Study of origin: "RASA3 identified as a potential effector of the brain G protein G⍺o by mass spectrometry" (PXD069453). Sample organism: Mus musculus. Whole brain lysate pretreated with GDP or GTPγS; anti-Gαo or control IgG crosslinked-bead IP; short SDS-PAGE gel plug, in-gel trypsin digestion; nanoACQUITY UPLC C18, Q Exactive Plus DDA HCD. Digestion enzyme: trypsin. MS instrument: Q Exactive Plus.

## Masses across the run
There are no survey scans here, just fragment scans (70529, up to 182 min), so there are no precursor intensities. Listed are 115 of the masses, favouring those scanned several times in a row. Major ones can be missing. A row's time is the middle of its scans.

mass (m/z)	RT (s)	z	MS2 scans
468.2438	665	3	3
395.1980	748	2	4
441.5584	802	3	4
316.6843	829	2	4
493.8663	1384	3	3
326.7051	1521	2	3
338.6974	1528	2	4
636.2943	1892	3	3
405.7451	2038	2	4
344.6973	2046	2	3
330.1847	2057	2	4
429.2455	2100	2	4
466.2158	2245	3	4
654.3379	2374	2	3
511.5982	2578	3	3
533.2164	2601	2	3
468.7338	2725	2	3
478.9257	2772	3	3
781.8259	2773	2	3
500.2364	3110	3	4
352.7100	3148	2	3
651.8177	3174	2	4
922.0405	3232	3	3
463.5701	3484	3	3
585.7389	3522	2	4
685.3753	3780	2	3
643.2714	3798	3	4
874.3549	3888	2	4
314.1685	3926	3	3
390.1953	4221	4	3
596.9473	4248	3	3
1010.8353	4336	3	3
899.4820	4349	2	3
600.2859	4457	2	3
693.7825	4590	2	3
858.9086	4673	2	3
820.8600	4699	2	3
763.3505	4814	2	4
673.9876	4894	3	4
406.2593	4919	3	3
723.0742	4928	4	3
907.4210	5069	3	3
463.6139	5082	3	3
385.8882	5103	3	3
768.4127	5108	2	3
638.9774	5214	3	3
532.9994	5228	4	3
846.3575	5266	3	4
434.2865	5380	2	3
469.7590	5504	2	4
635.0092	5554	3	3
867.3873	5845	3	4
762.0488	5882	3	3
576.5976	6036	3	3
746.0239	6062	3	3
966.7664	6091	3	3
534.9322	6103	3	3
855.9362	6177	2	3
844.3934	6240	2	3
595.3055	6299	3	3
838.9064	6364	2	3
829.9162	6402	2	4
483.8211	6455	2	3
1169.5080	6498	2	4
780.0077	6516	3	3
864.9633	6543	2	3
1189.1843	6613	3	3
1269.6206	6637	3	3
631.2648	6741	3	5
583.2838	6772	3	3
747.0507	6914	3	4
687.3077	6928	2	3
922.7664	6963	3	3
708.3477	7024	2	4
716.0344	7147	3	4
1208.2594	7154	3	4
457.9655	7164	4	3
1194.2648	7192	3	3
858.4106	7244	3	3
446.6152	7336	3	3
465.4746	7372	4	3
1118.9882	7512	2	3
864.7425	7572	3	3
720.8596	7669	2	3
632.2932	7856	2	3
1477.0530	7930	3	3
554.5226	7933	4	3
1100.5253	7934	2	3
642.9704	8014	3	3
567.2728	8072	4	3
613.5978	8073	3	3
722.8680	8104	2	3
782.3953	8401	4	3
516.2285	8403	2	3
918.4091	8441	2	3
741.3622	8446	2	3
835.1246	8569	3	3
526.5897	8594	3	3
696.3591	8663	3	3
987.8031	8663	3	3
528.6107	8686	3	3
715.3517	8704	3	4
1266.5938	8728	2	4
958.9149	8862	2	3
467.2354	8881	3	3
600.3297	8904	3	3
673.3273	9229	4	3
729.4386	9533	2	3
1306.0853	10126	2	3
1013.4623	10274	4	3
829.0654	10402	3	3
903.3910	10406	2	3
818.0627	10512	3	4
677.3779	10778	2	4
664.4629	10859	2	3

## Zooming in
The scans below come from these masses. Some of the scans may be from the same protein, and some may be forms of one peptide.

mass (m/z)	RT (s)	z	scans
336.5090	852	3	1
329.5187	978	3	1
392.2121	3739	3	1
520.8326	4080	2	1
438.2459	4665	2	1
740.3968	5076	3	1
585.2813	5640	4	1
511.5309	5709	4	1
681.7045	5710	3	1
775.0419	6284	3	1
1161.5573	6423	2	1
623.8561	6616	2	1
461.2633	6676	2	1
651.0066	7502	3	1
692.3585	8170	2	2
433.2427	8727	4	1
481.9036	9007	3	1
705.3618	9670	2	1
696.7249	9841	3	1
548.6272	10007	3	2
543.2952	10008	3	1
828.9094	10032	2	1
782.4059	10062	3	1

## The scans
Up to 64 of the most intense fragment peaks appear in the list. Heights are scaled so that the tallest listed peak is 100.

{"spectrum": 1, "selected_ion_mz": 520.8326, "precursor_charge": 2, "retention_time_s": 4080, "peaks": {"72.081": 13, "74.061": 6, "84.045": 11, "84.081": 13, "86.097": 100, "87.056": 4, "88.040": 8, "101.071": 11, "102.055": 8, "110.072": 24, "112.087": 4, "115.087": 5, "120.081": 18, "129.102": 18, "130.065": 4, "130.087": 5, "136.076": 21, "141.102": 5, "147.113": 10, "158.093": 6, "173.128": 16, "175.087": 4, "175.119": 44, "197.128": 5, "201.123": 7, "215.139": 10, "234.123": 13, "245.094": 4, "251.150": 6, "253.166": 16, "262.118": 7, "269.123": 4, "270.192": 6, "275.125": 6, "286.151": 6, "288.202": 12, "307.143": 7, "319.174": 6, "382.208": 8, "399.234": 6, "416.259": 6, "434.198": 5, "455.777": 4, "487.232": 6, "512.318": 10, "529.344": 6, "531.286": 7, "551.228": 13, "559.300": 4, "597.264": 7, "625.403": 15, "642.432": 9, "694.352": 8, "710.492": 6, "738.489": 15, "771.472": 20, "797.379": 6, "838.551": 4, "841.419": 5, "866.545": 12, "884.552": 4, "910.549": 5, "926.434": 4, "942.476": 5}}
Identified fragments: y1 175.119, y3 416.259, y4 529.344, y5 642.432, y6 771.472, b2 270.192, b3 399.234, b4 512.318, b5 625.403, b6 738.489, b7 866.545, y1-NH3 158.093, y2-NH3 286.151, y7-NH3 910.549, y7-NH3²⁺ 455.777, b2-NH3 253.166, b3-NH3 382.208, a6 710.492, a7 838.551, E-H2O immonium 84.045, L/I immonium 86.097, Q immonium 101.071, E immonium 102.055, R-NH3 immonium 112.087
Proposed peptides:
#1 LRELLIQR | 99%
Source protein: Coronin-2A (Coro2a, Q8C0P5)

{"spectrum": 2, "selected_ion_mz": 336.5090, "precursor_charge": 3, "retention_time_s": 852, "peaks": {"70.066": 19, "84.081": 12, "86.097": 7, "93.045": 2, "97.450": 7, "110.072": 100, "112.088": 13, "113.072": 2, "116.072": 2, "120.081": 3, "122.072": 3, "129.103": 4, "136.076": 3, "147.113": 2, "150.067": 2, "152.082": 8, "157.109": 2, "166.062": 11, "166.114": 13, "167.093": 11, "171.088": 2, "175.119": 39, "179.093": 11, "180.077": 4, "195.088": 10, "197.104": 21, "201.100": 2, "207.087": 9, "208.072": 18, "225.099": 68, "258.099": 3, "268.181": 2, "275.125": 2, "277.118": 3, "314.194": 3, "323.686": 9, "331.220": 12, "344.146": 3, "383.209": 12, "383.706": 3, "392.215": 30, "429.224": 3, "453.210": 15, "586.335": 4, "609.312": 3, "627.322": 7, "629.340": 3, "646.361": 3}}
Identified fragments: y1 175.119, y2 331.220, y2²⁺ 166.114, y5 646.361, y5²⁺ 323.686, y6²⁺ 392.215, b2 225.099, y1-H2O 157.109, y2-NH3 314.194, y3-NH3 429.224, y5-NH3 629.340, y6-H2O²⁺ 383.209, y6-NH3²⁺ 383.706, b2-H2O 207.087, b3-H2O 344.146, a2 197.104, internal HH 275.125, internal HSLD 453.210, L/I immonium 86.097, H immonium 110.072, R-NH3 immonium 112.088
Proposed peptides:
#1 SHHSLDRR | 99%
Source protein: Fatty acid synthase (Fasn, P19096)

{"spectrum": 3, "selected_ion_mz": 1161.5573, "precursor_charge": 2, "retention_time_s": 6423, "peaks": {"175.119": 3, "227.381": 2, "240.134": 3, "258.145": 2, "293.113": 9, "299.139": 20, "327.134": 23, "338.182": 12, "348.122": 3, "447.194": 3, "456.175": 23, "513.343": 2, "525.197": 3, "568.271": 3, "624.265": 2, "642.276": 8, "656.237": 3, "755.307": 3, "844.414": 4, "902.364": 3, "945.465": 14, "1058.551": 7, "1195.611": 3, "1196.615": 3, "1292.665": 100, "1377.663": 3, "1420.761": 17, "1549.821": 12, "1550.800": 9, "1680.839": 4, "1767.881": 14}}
Identified fragments: y1 175.119, y2 338.182, y4 568.271, y6 844.414, y7 945.465, y8 1058.551, y9 1195.611, y10 1292.665, y11 1420.761, y12 1549.821, y13 1680.839, y14 1767.881, b2 327.134, b3 456.175, b5 642.276, b7 902.364, b11 1377.663, b5-H2O 624.265, b6-H2O 755.307, a2 299.139, internal EK-H2O 240.134, internal EK 258.145, internal YE 293.113, internal SME 348.122, internal EVSM 447.194, y9 M+1 1196.615
Proposed peptides:
#1 YYEVSMEKPHLTYLTEYR | 99%
Source protein: Coronin-2A (Coro2a, Q8C0P5)

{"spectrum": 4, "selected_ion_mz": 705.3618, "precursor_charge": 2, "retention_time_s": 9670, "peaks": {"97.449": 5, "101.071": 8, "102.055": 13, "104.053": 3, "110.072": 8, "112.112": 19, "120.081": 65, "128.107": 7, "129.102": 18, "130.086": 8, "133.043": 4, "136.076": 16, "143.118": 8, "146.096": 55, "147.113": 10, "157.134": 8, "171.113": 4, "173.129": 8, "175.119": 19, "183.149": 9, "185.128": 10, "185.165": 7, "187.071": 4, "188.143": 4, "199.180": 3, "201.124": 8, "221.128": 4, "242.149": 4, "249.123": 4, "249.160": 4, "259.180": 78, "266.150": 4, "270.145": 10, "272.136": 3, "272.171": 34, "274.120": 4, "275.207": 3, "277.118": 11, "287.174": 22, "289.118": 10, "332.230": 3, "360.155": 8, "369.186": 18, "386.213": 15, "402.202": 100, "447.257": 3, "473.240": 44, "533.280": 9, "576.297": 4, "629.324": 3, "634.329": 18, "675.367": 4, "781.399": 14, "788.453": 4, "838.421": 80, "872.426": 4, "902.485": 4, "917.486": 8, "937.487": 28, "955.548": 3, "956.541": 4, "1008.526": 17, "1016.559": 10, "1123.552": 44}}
Identified fragments: y1 175.119, y3 386.213, y4 533.280, y5 634.329, y6 781.399, y7 838.421, y8 937.487, y9 1008.526, y10 1123.552, b2 287.174, b3 402.202, b4 473.240, b6 629.324, y2-NH3 272.136, y3-NH3 369.186, a1 112.112, a2 259.180, internal AV-CO 143.118, internal AV 171.113, internal DA 187.071, internal FT-CO 221.128, internal FT 249.123, F immonium 120.081
Proposed peptides:
#1 (+26)-IFDAVGFTFPNR | 85%
Source protein: Neurochondrin (Ncdn, Q9Z0E0)

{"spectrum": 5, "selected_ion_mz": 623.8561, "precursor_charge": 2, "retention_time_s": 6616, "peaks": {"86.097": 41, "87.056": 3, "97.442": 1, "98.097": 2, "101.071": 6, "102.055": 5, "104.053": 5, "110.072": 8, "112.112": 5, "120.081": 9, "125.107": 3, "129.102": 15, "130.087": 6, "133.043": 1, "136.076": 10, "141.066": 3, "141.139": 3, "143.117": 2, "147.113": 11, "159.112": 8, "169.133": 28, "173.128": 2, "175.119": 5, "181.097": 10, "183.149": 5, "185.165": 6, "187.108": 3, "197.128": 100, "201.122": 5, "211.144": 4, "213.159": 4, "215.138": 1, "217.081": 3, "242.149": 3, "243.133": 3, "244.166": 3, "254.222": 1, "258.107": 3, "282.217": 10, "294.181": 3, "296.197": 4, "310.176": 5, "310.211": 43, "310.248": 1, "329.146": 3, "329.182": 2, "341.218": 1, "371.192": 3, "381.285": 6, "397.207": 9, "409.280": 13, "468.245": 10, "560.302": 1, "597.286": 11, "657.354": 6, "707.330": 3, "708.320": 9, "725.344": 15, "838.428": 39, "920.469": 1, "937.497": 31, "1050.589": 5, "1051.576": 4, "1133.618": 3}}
Identified fragments: y1 147.113, y2 310.176, y3 397.207, y4 468.245, y5 597.286, y6 725.344, y7 838.428, y8 937.497, y9 1050.589, b2 197.128, b3 310.211, b4 409.280, y1-H2O 129.102, y1-NH3 130.087, y6-H2O 707.330, y6-NH3 708.320, y8-NH3 920.469, a1 112.112, a2 169.133, a3 282.217, a4 381.285, internal IV-CO 185.165, internal IV 213.159, internal LQ 242.149, internal QE 258.107, internal QEA 329.146, internal VLQ 341.218, internal LQE 371.192, L/I immonium 86.097, Q immonium 101.071, E immonium 102.055, Y immonium 136.076
Proposed peptides:
#1 (+26)-LGIVLQEASYK | 80%
Source protein: Coronin-2A (Coro2a, Q8C0P5), if the peptide is right

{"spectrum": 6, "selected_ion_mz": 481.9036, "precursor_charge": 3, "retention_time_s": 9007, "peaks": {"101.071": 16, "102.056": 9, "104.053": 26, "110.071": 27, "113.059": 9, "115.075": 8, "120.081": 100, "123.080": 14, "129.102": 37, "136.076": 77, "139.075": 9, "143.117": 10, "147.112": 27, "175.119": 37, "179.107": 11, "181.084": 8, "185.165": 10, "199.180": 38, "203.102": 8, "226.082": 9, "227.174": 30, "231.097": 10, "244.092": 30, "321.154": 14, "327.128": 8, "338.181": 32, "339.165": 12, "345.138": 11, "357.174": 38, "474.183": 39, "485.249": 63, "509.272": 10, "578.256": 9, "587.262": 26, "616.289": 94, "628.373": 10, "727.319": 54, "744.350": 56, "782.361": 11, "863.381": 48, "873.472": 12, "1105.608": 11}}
Identified fragments: y1 175.119, y2 338.181, y3 485.249, y4 616.289, y5 744.350, b2 231.097, b3 345.138, b4 474.183, b5 587.262, y2-NH3 321.154, y5-NH3 727.319, b3-H2O 327.128, a2 203.102, internal LL-CO 199.180, internal EN-H2O 226.082, internal LL 227.174, internal EN 244.092, internal NEL-H2O 339.165, internal NEL 357.174, Q immonium 101.071, E immonium 102.056, M immonium 104.053, F immonium 120.081, Y immonium 136.076
Proposed peptides:
#1 TENELLQMFYR | 99%
Source protein: Coronin-2A (Coro2a, Q8C0P5)

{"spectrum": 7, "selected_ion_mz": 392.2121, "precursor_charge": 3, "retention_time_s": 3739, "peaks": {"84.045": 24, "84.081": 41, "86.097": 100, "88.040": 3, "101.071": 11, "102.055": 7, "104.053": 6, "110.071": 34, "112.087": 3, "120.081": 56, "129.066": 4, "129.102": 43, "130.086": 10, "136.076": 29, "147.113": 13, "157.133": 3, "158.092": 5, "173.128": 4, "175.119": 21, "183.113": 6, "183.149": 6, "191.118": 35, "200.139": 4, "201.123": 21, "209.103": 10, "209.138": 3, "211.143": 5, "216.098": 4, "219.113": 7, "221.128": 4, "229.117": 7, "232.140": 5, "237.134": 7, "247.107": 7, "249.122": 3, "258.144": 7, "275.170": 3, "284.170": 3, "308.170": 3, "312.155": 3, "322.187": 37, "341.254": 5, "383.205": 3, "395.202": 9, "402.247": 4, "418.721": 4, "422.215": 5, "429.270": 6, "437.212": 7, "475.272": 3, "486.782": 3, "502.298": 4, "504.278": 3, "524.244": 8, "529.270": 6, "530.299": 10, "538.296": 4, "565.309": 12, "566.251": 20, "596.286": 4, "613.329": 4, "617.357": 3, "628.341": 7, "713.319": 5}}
Identified fragments: y1 175.119, y2 232.140, y3 395.202, y4 524.244, b2 237.134, b5 538.296, y1-NH3 158.092, y9-H2O²⁺ 529.270, a2 209.138, E-H2O immonium 84.045, L/I immonium 86.097, E immonium 102.055, H immonium 110.071, R-NH3 immonium 112.087, Y immonium 136.076
Proposed peptides:
#1 VHSTLLEYGR | 99%
Source protein: Coiled-coil domain-containing protein 93 (Ccdc93, Q7TQK5)

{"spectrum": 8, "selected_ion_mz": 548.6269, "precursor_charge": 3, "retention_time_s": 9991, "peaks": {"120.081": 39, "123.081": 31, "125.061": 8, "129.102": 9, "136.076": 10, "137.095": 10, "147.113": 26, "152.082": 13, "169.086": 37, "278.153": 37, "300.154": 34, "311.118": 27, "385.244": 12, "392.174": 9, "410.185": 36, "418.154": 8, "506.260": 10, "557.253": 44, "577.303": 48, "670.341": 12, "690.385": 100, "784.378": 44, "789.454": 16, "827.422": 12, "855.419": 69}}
Identified fragments: y1 147.113, y2 278.153, y4 506.260, y5 577.303, y6 690.385, y7 789.454, b2 311.118, b3 410.185, b4 557.253, b5 670.341, b7 784.378, b8 855.419, y1-H2O 129.102, b3-H2O 392.174, a1 152.082, a8 827.422, internal LAD 300.154, F immonium 120.081
Proposed peptides:
#1 (ac)-HMVFLGGAVLADIMK | 90%
Source protein: Actin-related protein 2 (Actr2, P61161)

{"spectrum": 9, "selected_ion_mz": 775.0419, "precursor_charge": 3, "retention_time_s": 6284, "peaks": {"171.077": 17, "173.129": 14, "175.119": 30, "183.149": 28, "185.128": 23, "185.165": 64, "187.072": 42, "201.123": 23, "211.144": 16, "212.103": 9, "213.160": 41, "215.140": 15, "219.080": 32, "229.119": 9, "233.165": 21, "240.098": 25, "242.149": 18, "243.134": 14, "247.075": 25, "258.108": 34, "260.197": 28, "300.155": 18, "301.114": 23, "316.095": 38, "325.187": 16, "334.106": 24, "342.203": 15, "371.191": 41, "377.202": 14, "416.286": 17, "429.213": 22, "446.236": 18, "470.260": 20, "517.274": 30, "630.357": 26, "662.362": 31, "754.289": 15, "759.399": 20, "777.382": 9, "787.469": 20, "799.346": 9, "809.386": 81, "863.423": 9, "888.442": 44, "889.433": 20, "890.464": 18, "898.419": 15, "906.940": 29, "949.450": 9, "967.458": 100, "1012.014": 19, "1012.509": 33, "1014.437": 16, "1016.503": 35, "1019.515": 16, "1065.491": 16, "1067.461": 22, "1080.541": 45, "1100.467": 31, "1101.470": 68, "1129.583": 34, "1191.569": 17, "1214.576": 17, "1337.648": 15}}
Identified fragments: y2 260.197, y4 416.286, y8 787.469, y16²⁺ 863.423, y17²⁺ 906.940, y19²⁺ 1012.014, b2 187.072, b3 301.114, y17-NH3²⁺ 898.419, y19²⁺ M+1 1012.509
Proposed peptides:
#1 GENPLSDEQSNHDINSVAGVLK | 90%
Source protein: SLIT-ROBO Rho GTPase-activating protein 1 (Srgap1, Q91Z69)

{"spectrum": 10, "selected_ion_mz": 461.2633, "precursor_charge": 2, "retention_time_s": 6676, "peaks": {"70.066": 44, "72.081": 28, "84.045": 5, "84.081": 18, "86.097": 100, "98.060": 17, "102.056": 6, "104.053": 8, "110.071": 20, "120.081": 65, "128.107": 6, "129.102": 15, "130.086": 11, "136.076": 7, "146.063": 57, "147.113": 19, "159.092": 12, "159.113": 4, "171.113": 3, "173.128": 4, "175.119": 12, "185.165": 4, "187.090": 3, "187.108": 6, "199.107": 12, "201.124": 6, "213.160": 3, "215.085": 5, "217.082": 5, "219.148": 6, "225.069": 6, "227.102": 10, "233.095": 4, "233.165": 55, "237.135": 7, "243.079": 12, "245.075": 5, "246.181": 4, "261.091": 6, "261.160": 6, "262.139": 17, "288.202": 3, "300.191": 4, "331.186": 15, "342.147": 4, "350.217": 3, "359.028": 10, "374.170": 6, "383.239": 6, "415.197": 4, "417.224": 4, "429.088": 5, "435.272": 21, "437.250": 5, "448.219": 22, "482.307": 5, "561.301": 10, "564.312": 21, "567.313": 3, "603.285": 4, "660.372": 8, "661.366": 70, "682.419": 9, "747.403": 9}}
Identified fragments: y1 175.119, y2 288.202, y3 435.272, y4 564.312, y5 661.366, y5²⁺ 331.186, b2 261.160, b6 747.403, a2 233.165, internal PE-CO 199.107, internal PE 227.102, internal PEF 374.170, P immonium 70.066, E-H2O immonium 84.045, L/I immonium 86.097, E immonium 102.056, F immonium 120.081
Proposed peptides:
#1 FIPEFIR | 60%
Source protein: Dolichol-phosphate mannosyltransferase subunit 1 (Dpm1, O70152), if the peptide is right

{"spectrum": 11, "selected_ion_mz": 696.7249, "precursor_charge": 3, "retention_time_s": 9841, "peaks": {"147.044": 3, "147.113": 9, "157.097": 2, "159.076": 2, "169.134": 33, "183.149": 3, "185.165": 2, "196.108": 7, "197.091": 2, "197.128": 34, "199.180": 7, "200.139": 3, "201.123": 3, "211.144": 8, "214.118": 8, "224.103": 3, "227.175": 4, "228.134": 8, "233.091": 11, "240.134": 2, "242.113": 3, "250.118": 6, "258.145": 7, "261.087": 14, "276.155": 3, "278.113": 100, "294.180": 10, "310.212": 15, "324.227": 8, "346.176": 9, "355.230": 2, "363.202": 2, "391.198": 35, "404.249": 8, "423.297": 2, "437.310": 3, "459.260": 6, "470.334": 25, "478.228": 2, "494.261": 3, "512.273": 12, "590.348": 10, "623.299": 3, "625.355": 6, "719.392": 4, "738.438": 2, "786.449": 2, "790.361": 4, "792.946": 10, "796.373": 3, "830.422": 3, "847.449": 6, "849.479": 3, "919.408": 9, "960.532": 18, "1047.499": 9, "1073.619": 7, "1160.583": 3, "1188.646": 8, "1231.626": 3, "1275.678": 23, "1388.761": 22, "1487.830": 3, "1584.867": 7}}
Identified fragments: y1 147.113, y2 276.155, y3 404.249, y5 590.348, y6 719.392, y7 847.449, y8 960.532, y9 1073.619, y10 1188.646, y11 1275.678, y12 1388.761, y13 1487.830, y14²⁺ 792.946, y15²⁺ 849.479, b2 278.113, b3 391.198, y2-H2O 258.145, y7-NH3 830.422, b2-NH3 261.087, a2 250.118, a3 363.202, internal PV-CO 169.134, internal IP-CO 183.149, internal PV 197.128, internal II-CO 199.180, internal NI-CO 200.139, internal LS 201.123, internal IP 211.144, internal II 227.175, internal NI 228.134, internal IPV 310.212, internal IIP 324.227, internal ILQ 355.230, internal IIPV 423.297, internal PVLSD 512.273, internal PVLSDI 625.355
Proposed peptides:
#1 YNIIPVLSDILQESVKEK | 99%
Source protein: V-type proton ATPase subunit H (Atp6v1h, Q8BVE3)

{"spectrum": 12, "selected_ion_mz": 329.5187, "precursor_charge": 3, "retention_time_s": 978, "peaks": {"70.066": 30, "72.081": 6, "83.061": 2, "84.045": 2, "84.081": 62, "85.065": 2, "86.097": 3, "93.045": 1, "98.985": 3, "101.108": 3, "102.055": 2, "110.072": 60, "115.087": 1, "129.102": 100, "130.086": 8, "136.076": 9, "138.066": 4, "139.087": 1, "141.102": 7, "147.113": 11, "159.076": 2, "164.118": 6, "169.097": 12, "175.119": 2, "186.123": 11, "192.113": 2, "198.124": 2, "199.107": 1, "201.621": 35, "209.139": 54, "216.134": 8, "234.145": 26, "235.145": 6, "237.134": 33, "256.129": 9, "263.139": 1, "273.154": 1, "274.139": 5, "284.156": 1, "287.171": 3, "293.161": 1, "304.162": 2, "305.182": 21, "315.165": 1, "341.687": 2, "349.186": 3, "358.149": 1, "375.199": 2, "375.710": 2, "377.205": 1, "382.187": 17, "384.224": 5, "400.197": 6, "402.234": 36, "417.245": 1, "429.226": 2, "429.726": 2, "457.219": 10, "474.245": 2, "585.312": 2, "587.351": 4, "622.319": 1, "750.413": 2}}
Identified fragments: y1 147.113, y2 234.145, y3 305.182, y4 402.234, y4²⁺ 201.621, y6 587.351, y7 750.413, y7²⁺ 375.710, b2 237.134, b3 400.197, b4 457.219, b5 585.312, b5²⁺ 293.161, b6²⁺ 341.687, b7²⁺ 377.205, y1-H2O 129.102, y1-NH3 130.086, y2-H2O 216.134, y3-H2O 287.171, y4-H2O 384.224, b3-H2O 382.187, b5-H2O²⁺ 284.156, a2 209.139, a4 429.226, internal PA-CO 141.102, internal AS 159.076, internal PA 169.097, internal GK 186.123, internal VY-CO 235.145, internal PAS 256.129, internal VY 263.139, internal YGK 349.186, P immonium 70.066, V immonium 72.081, K-NH3 immonium 84.081, K immonium 101.108, H immonium 110.072, Y immonium 136.076
Proposed peptides:
#1 HVYGKPASK | 99%
Source protein: Coronin-2A (Coro2a, Q8C0P5)

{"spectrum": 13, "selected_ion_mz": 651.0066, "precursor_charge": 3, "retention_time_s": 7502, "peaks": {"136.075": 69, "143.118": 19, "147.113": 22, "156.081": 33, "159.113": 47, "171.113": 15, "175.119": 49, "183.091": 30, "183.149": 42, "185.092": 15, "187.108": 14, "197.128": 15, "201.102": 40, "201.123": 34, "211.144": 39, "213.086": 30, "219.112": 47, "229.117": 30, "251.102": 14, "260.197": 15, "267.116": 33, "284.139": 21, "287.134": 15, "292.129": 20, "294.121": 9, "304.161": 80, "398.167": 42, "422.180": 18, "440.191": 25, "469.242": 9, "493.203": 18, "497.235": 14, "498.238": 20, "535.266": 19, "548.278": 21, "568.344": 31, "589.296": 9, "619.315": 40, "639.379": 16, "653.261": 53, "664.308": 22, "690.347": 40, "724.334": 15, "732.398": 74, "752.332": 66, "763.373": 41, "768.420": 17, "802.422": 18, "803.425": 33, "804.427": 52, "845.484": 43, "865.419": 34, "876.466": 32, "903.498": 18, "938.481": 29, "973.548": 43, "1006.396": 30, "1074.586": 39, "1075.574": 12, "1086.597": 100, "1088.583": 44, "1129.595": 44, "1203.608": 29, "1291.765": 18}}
Identified fragments: y1 175.119, y4 535.266, y5 664.308, y6 763.373, y7 876.466, y9 1086.597, b6 653.261, b7 752.332, b8 865.419, a7 724.334
Proposed peptides:
#1 HQDSGQVIPLIVESC(cam)IR | 99%
Source protein: SLIT-ROBO Rho GTPase-activating protein 1 (Srgap1, Q91Z69)

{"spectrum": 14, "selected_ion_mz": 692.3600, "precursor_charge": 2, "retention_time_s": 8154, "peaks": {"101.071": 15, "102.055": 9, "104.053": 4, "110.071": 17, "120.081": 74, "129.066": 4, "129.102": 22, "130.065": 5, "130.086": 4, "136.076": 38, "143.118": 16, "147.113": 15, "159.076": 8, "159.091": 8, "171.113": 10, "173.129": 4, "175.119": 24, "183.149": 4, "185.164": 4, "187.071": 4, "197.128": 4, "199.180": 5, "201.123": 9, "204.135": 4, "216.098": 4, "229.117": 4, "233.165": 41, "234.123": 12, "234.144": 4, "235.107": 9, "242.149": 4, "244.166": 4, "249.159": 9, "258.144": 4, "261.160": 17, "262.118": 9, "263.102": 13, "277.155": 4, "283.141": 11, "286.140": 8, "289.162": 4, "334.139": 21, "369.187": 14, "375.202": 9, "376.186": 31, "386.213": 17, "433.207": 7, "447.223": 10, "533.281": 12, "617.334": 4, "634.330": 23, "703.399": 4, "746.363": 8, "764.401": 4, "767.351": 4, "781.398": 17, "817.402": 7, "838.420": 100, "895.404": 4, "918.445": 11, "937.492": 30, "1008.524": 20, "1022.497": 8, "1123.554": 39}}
Against scan 4, this peptide measures about 26.00 Da lighter. The peaks in common include that scan's y3, y4, y5, y6, y7, y8, y9 and y10.
Identified fragments: y1 175.119, y2 289.162, y3 386.213, y4 533.281, y5 634.330, y6 781.398, y7 838.420, y8 937.492, y9 1008.524, y10 1123.554, b2 261.160, b3 376.186, b4 447.223, y3-NH3 369.187, a2 233.165, internal AV-CO 143.118, internal DA-CO 159.076, internal AV 171.113, internal DA 187.071, internal FD-CO 235.107, internal FD 263.102, internal DAV 286.140, internal FDA 334.139, internal AVGF 375.202, internal FDAV 433.207, F immonium 120.081
Proposed peptides:
#1 IFDAVGFTFPNR | 90%
Source protein: Neurochondrin (Ncdn, Q9Z0E0)

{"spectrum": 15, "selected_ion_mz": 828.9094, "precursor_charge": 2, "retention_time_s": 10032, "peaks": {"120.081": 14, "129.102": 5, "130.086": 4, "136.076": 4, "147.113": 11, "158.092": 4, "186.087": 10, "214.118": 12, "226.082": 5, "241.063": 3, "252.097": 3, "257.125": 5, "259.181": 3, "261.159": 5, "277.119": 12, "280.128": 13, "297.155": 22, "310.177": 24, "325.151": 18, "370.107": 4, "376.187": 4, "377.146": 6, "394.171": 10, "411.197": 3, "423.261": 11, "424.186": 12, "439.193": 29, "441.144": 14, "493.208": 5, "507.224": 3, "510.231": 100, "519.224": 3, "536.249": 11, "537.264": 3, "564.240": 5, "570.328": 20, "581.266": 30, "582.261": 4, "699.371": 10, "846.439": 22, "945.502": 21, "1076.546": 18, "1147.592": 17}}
Identified fragments: y1 147.113, y2 310.177, y3 423.261, y4 570.328, y5 699.371, y6 846.439, y7 945.502, y8 1076.546, y9 1147.592, b2 226.082, b3 325.151, b4 439.193, b5 510.231, b6 581.266, y1-H2O 129.102, y1-NH3 130.086, b5-NH3 493.208, b6-NH3 564.240, a3 297.155, a4 411.197, internal NA-CO 158.092, internal NA 186.087, internal NV 214.118, internal NAA 257.125, internal FL 261.159, internal FE 277.119, internal VFE 376.187, internal FEF 424.186, internal MVFE 507.224, F immonium 120.081, Y immonium 136.076
Proposed peptides:
#1 (pyro)-QNVNAAMVFEFLYK | 99%
Source protein: AP-2 complex subunit mu (Ap2m1, P84091)

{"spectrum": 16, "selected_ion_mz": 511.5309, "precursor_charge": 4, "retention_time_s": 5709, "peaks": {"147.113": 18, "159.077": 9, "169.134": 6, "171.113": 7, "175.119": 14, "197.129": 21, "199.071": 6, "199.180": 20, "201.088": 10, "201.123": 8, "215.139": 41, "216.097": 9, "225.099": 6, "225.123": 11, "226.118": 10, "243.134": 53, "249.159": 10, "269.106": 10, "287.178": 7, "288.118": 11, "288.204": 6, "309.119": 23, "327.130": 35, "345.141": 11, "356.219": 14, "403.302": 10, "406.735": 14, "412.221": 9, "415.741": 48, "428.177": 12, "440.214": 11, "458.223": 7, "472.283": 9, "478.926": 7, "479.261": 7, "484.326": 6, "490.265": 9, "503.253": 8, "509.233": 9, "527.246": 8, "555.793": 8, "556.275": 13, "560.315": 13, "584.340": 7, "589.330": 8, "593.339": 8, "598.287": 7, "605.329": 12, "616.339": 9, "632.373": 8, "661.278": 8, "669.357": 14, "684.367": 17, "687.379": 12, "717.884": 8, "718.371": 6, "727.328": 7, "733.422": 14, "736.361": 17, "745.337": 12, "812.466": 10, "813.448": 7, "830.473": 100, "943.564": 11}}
Identified fragments: y1 147.113, y3 403.302, y5 632.373, y6 733.422, y7 830.473, y7²⁺ 415.741, y8 943.564, y8²⁺ 472.283, b3 345.141, b4 458.223, b7 745.337, y7-H2O 812.466, y7-NH3 813.448, y7-H2O²⁺ 406.735, y10-H2O²⁺ 584.340, b2-H2O 199.071, b3-H2O 327.130, b4-H2O 440.214, b5-H2O 527.246, b6-H2O 598.287, b7-H2O 727.328, internal SA 159.077, internal AE 201.088, internal IS 201.123, internal EI-CO 215.139, internal SQ 216.097, internal EI-H2O 225.123, internal EI 243.134, internal SAE 288.118, internal IEL 356.219, internal PTND 428.177, internal PTNDK 556.275, internal PTNDKK 684.367
Proposed peptides:
#1 ESQISAEIELLPTNDKKK | 99%
Source protein: AP-2 complex subunit mu (Ap2m1, P84091)

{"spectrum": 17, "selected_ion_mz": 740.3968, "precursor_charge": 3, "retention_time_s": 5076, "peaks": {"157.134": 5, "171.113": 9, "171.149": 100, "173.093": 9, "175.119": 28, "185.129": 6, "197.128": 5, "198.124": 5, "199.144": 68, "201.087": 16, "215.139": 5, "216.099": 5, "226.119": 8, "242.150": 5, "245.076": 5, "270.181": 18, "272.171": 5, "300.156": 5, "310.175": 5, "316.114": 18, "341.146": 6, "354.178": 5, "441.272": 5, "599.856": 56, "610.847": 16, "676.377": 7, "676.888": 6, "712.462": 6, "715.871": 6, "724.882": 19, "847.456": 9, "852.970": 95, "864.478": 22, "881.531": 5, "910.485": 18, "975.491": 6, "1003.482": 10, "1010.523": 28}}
Identified fragments: y1 175.119, y2 272.171, y7 864.478, y12²⁺ 676.377, y15²⁺ 852.970, y16²⁺ 910.485, y18²⁺ 1010.523, b2 199.144, b3 270.181, y7-NH3 847.456, a2 171.149, internal VA 171.113, internal AE-CO 173.093, internal VP 197.128, internal PQ-CO 198.124, internal AE 201.087, internal PQ 226.119, internal AVA 242.150, internal ED 245.076, internal VAE 300.156, internal AED 316.114, internal DPQ 341.146, internal PQQ 354.178
Proposed peptides:
#1 VVAEDPQQFAVAVPHTTRPR selected as M+1 | 90%
Source protein: MAGUK p55 subfamily member 3 (Mpp3, O88910)

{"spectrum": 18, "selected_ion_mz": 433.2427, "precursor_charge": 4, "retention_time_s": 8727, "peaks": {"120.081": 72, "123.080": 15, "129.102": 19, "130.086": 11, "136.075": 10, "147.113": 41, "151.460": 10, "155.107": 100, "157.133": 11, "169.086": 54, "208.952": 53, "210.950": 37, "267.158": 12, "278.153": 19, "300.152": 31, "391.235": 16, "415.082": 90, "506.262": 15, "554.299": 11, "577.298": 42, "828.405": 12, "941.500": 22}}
Relative to scan 8, this peptide measures about 86.08 Da heavier. Shared peaks include that scan's y1, y2, y4 and y5. Shifted by that mass: scan 8's b8 to 941.500 (b9 here).
Identified fragments: y1 147.113, y2 278.153, y3 391.235, y4 506.262, y5 577.298, b9 941.500, y1-H2O 129.102, y1-NH3 130.086, internal LAD 300.152, F immonium 120.081
Proposed peptides:
#1 KHMVFLGGAVLADIMK | 90%
Source protein: Actin-related protein 2 (Actr2, P61161)

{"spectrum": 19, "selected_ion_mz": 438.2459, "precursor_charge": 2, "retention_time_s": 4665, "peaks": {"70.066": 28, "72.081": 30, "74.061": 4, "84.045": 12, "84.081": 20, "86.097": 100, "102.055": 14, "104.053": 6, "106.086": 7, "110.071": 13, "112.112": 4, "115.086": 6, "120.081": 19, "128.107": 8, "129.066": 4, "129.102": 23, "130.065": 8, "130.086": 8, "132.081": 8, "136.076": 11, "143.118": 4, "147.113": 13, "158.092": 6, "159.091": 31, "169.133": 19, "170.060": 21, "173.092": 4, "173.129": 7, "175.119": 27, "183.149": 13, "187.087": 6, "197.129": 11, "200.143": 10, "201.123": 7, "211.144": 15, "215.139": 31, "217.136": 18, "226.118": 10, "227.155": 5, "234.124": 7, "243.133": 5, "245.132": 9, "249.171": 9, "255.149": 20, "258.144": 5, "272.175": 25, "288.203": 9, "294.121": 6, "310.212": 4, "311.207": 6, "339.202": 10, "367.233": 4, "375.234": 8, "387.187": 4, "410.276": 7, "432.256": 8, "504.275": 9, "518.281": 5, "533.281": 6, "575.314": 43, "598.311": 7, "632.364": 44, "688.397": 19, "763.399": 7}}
Identified fragments: y1 175.119, y2 288.203, y3 375.234, y4 504.275, y5 575.314, y6 688.397, y1-NH3 158.092, a2 272.175, E-H2O immonium 84.045, L/I immonium 86.097, E immonium 102.055, W immonium 159.091
Proposed peptides:
#1 WLAESIR selected as M+1 | 90%

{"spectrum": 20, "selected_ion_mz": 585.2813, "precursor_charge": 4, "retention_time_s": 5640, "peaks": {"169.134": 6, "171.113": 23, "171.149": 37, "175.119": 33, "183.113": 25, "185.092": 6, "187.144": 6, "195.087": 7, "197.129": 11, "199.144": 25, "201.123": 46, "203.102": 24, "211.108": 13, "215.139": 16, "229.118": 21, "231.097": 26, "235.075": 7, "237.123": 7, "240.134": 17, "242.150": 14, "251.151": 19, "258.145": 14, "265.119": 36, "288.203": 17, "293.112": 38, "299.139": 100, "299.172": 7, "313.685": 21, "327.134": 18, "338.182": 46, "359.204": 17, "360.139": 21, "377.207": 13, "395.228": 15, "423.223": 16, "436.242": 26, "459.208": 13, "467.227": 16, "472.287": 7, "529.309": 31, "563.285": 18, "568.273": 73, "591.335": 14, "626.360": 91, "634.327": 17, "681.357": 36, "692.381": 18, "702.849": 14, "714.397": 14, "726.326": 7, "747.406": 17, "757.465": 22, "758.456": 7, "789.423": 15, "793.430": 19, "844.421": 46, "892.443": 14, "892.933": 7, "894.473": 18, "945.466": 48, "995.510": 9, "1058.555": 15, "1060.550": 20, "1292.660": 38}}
Compared with scan 3, the neutral mass is about 16.00 Da heavier. Shared peaks include that scan's b2, y1, y2, y4, y6, y7, y8 and y10.
Identified fragments: y1 175.119, y2 338.182, y3 467.227, y4 568.273, y5 681.357, y6 844.421, y7 945.466, y8 1058.555, y10 1292.660, y14²⁺ 892.443, b2 327.134, a2 299.139
Proposed peptides:
#1 YYEVSM(ox)EKPHLTYLTEYR | 99%
Source protein: Coronin-2A (Coro2a, Q8C0P5)

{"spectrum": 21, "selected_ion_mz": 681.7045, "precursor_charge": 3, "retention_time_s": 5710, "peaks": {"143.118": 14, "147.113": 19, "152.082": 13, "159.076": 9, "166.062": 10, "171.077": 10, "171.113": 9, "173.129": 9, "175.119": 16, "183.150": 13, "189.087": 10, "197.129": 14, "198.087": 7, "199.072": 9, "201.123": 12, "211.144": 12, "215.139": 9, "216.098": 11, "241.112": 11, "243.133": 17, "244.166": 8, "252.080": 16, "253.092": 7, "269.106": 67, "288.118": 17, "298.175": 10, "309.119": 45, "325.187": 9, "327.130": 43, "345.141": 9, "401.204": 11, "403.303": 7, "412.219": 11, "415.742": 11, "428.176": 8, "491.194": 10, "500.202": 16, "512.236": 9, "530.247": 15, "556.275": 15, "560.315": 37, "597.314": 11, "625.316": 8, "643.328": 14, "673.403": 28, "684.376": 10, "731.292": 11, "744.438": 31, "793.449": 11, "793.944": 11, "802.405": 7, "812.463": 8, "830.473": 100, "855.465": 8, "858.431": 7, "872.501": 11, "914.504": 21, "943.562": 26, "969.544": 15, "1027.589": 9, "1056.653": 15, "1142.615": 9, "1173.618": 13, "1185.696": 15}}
Same neutral mass as scan 16, in a different charge state and at about the same time. Recurring here: that scan's b3, y1, y3, y7, y7²⁺ and y8.
Identified fragments: y1 147.113, y3 403.303, y7 830.473, y7²⁺ 415.742, y8 943.562, y9 1056.653, y10 1185.696, y14²⁺ 793.449, b3 345.141, b8 858.431, y7-H2O 812.463, b2-H2O 199.072, b3-H2O 327.130, a2 189.087, internal SAE 288.118, internal ISAE 401.204, internal PTND 428.176, internal PTNDK 556.275, y14²⁺ M+1 793.944
Proposed peptides:
#1 ESQISAEIELLPTNDKKK | 90%
Source protein: AP-2 complex subunit mu (Ap2m1, P84091)

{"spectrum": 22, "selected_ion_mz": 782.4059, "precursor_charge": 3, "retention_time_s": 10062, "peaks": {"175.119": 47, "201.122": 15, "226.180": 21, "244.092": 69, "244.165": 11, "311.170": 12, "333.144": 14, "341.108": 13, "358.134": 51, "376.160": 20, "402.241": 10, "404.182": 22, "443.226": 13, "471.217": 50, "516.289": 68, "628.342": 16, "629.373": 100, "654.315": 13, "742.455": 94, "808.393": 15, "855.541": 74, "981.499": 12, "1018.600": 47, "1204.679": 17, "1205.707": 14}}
Identified fragments: y1 175.119, y3 402.241, y4 516.289, y5 629.373, y6 742.455, y7 855.541, y8 1018.600, y9 1204.679, b2 244.092, b3 358.134, b4 471.217, b9 981.499, b3-NH3 341.108, b6-NH3 654.315, a4 443.226, internal LS 201.122, internal PVN 311.170
Proposed peptides:
#1 DQNLLSPVNC(cam)WYLLLNQVR | 99%
Source protein: SLIT-ROBO Rho GTPase-activating protein 1 (Srgap1, Q91Z69)

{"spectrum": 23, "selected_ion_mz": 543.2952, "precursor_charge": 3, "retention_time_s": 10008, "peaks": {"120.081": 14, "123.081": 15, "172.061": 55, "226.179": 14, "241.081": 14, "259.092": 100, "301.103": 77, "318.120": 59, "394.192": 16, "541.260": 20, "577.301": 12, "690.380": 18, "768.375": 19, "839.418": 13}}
Identified fragments: y5 577.301, y6 690.380, b3 394.192, b4 541.260, b7 768.375, b8 839.418, F immonium 120.081
Proposed peptides:
#1 (+26)-HMVFLGGAVLADIMK | 40%
Source protein: Actin-related protein 2 (Actr2, P61161), if the peptide is right

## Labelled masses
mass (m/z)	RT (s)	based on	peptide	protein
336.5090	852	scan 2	SHHSLDRR	Fasn
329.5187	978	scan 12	HVYGKPASK	Coro2a
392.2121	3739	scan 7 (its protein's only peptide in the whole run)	VHSTLLEYGR	Ccdc93 (rests on one peptide)
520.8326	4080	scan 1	LRELLIQR	Coro2a
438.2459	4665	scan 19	WLAESIR selected as M+1	-
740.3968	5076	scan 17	VVAEDPQQFAVAVPHTTRPR selected as M+1	Mpp3
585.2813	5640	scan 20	YYEVSM(ox)EKPHLTYLTEYR	Coro2a
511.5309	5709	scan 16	ESQISAEIELLPTNDKKK	Ap2m1
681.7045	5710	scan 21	ESQISAEIELLPTNDKKK	Ap2m1
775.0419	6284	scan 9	GENPLSDEQSNHDINSVAGVLK	Srgap1
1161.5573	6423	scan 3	YYEVSMEKPHLTYLTEYR	Coro2a
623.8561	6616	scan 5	(+26)-LGIVLQEASYK (uncertain)	Coro2a, if the peptide is right
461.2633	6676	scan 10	FIPEFIR (uncertain)	Dpm1, if the peptide is right
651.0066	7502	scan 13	HQDSGQVIPLIVESC(cam)IR	Srgap1
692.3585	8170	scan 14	IFDAVGFTFPNR	Ncdn
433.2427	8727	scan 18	KHMVFLGGAVLADIMK	Actr2
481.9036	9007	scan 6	TENELLQMFYR	Coro2a
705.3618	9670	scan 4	(+26)-IFDAVGFTFPNR	Ncdn
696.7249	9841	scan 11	YNIIPVLSDILQESVKEK	Atp6v1h
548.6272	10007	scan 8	(ac)-HMVFLGGAVLADIMK	Actr2
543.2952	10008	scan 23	(+26)-HMVFLGGAVLADIMK (only a guess)	Actr2, if the peptide is right
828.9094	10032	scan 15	(pyro)-QNVNAAMVFEFLYK	Ap2m1
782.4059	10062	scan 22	DQNLLSPVNC(cam)WYLLLNQVR	Srgap1

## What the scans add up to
- Scans 1, 3, 6, 12 and 20: 4 peptides of Coronin-2A (Coro2a, Q8C0P5). These scans cover residues 14-22, 297-314, 478-488 and 496-503 of its 524 residues. Scan 5 may belong here too.
- Scans 8 and 18: 2 peptides of Actin-related protein 2 (Actr2, P61161). These scans cover residues 351-366 of its 394 residues. Scan 23 may belong here too.
- Scans 9, 13 and 22: 3 peptides of SLIT-ROBO Rho GTPase-activating protein 1 (Srgap1, Q91Z69). These scans cover residues 90-108, 489-505 and 537-558 of its 1062 residues.
- Scans 15, 16 and 21: 2 peptides of AP-2 complex subunit mu (Ap2m1, P84091). These scans cover residues 71-84 and 363-380 of its 435 residues.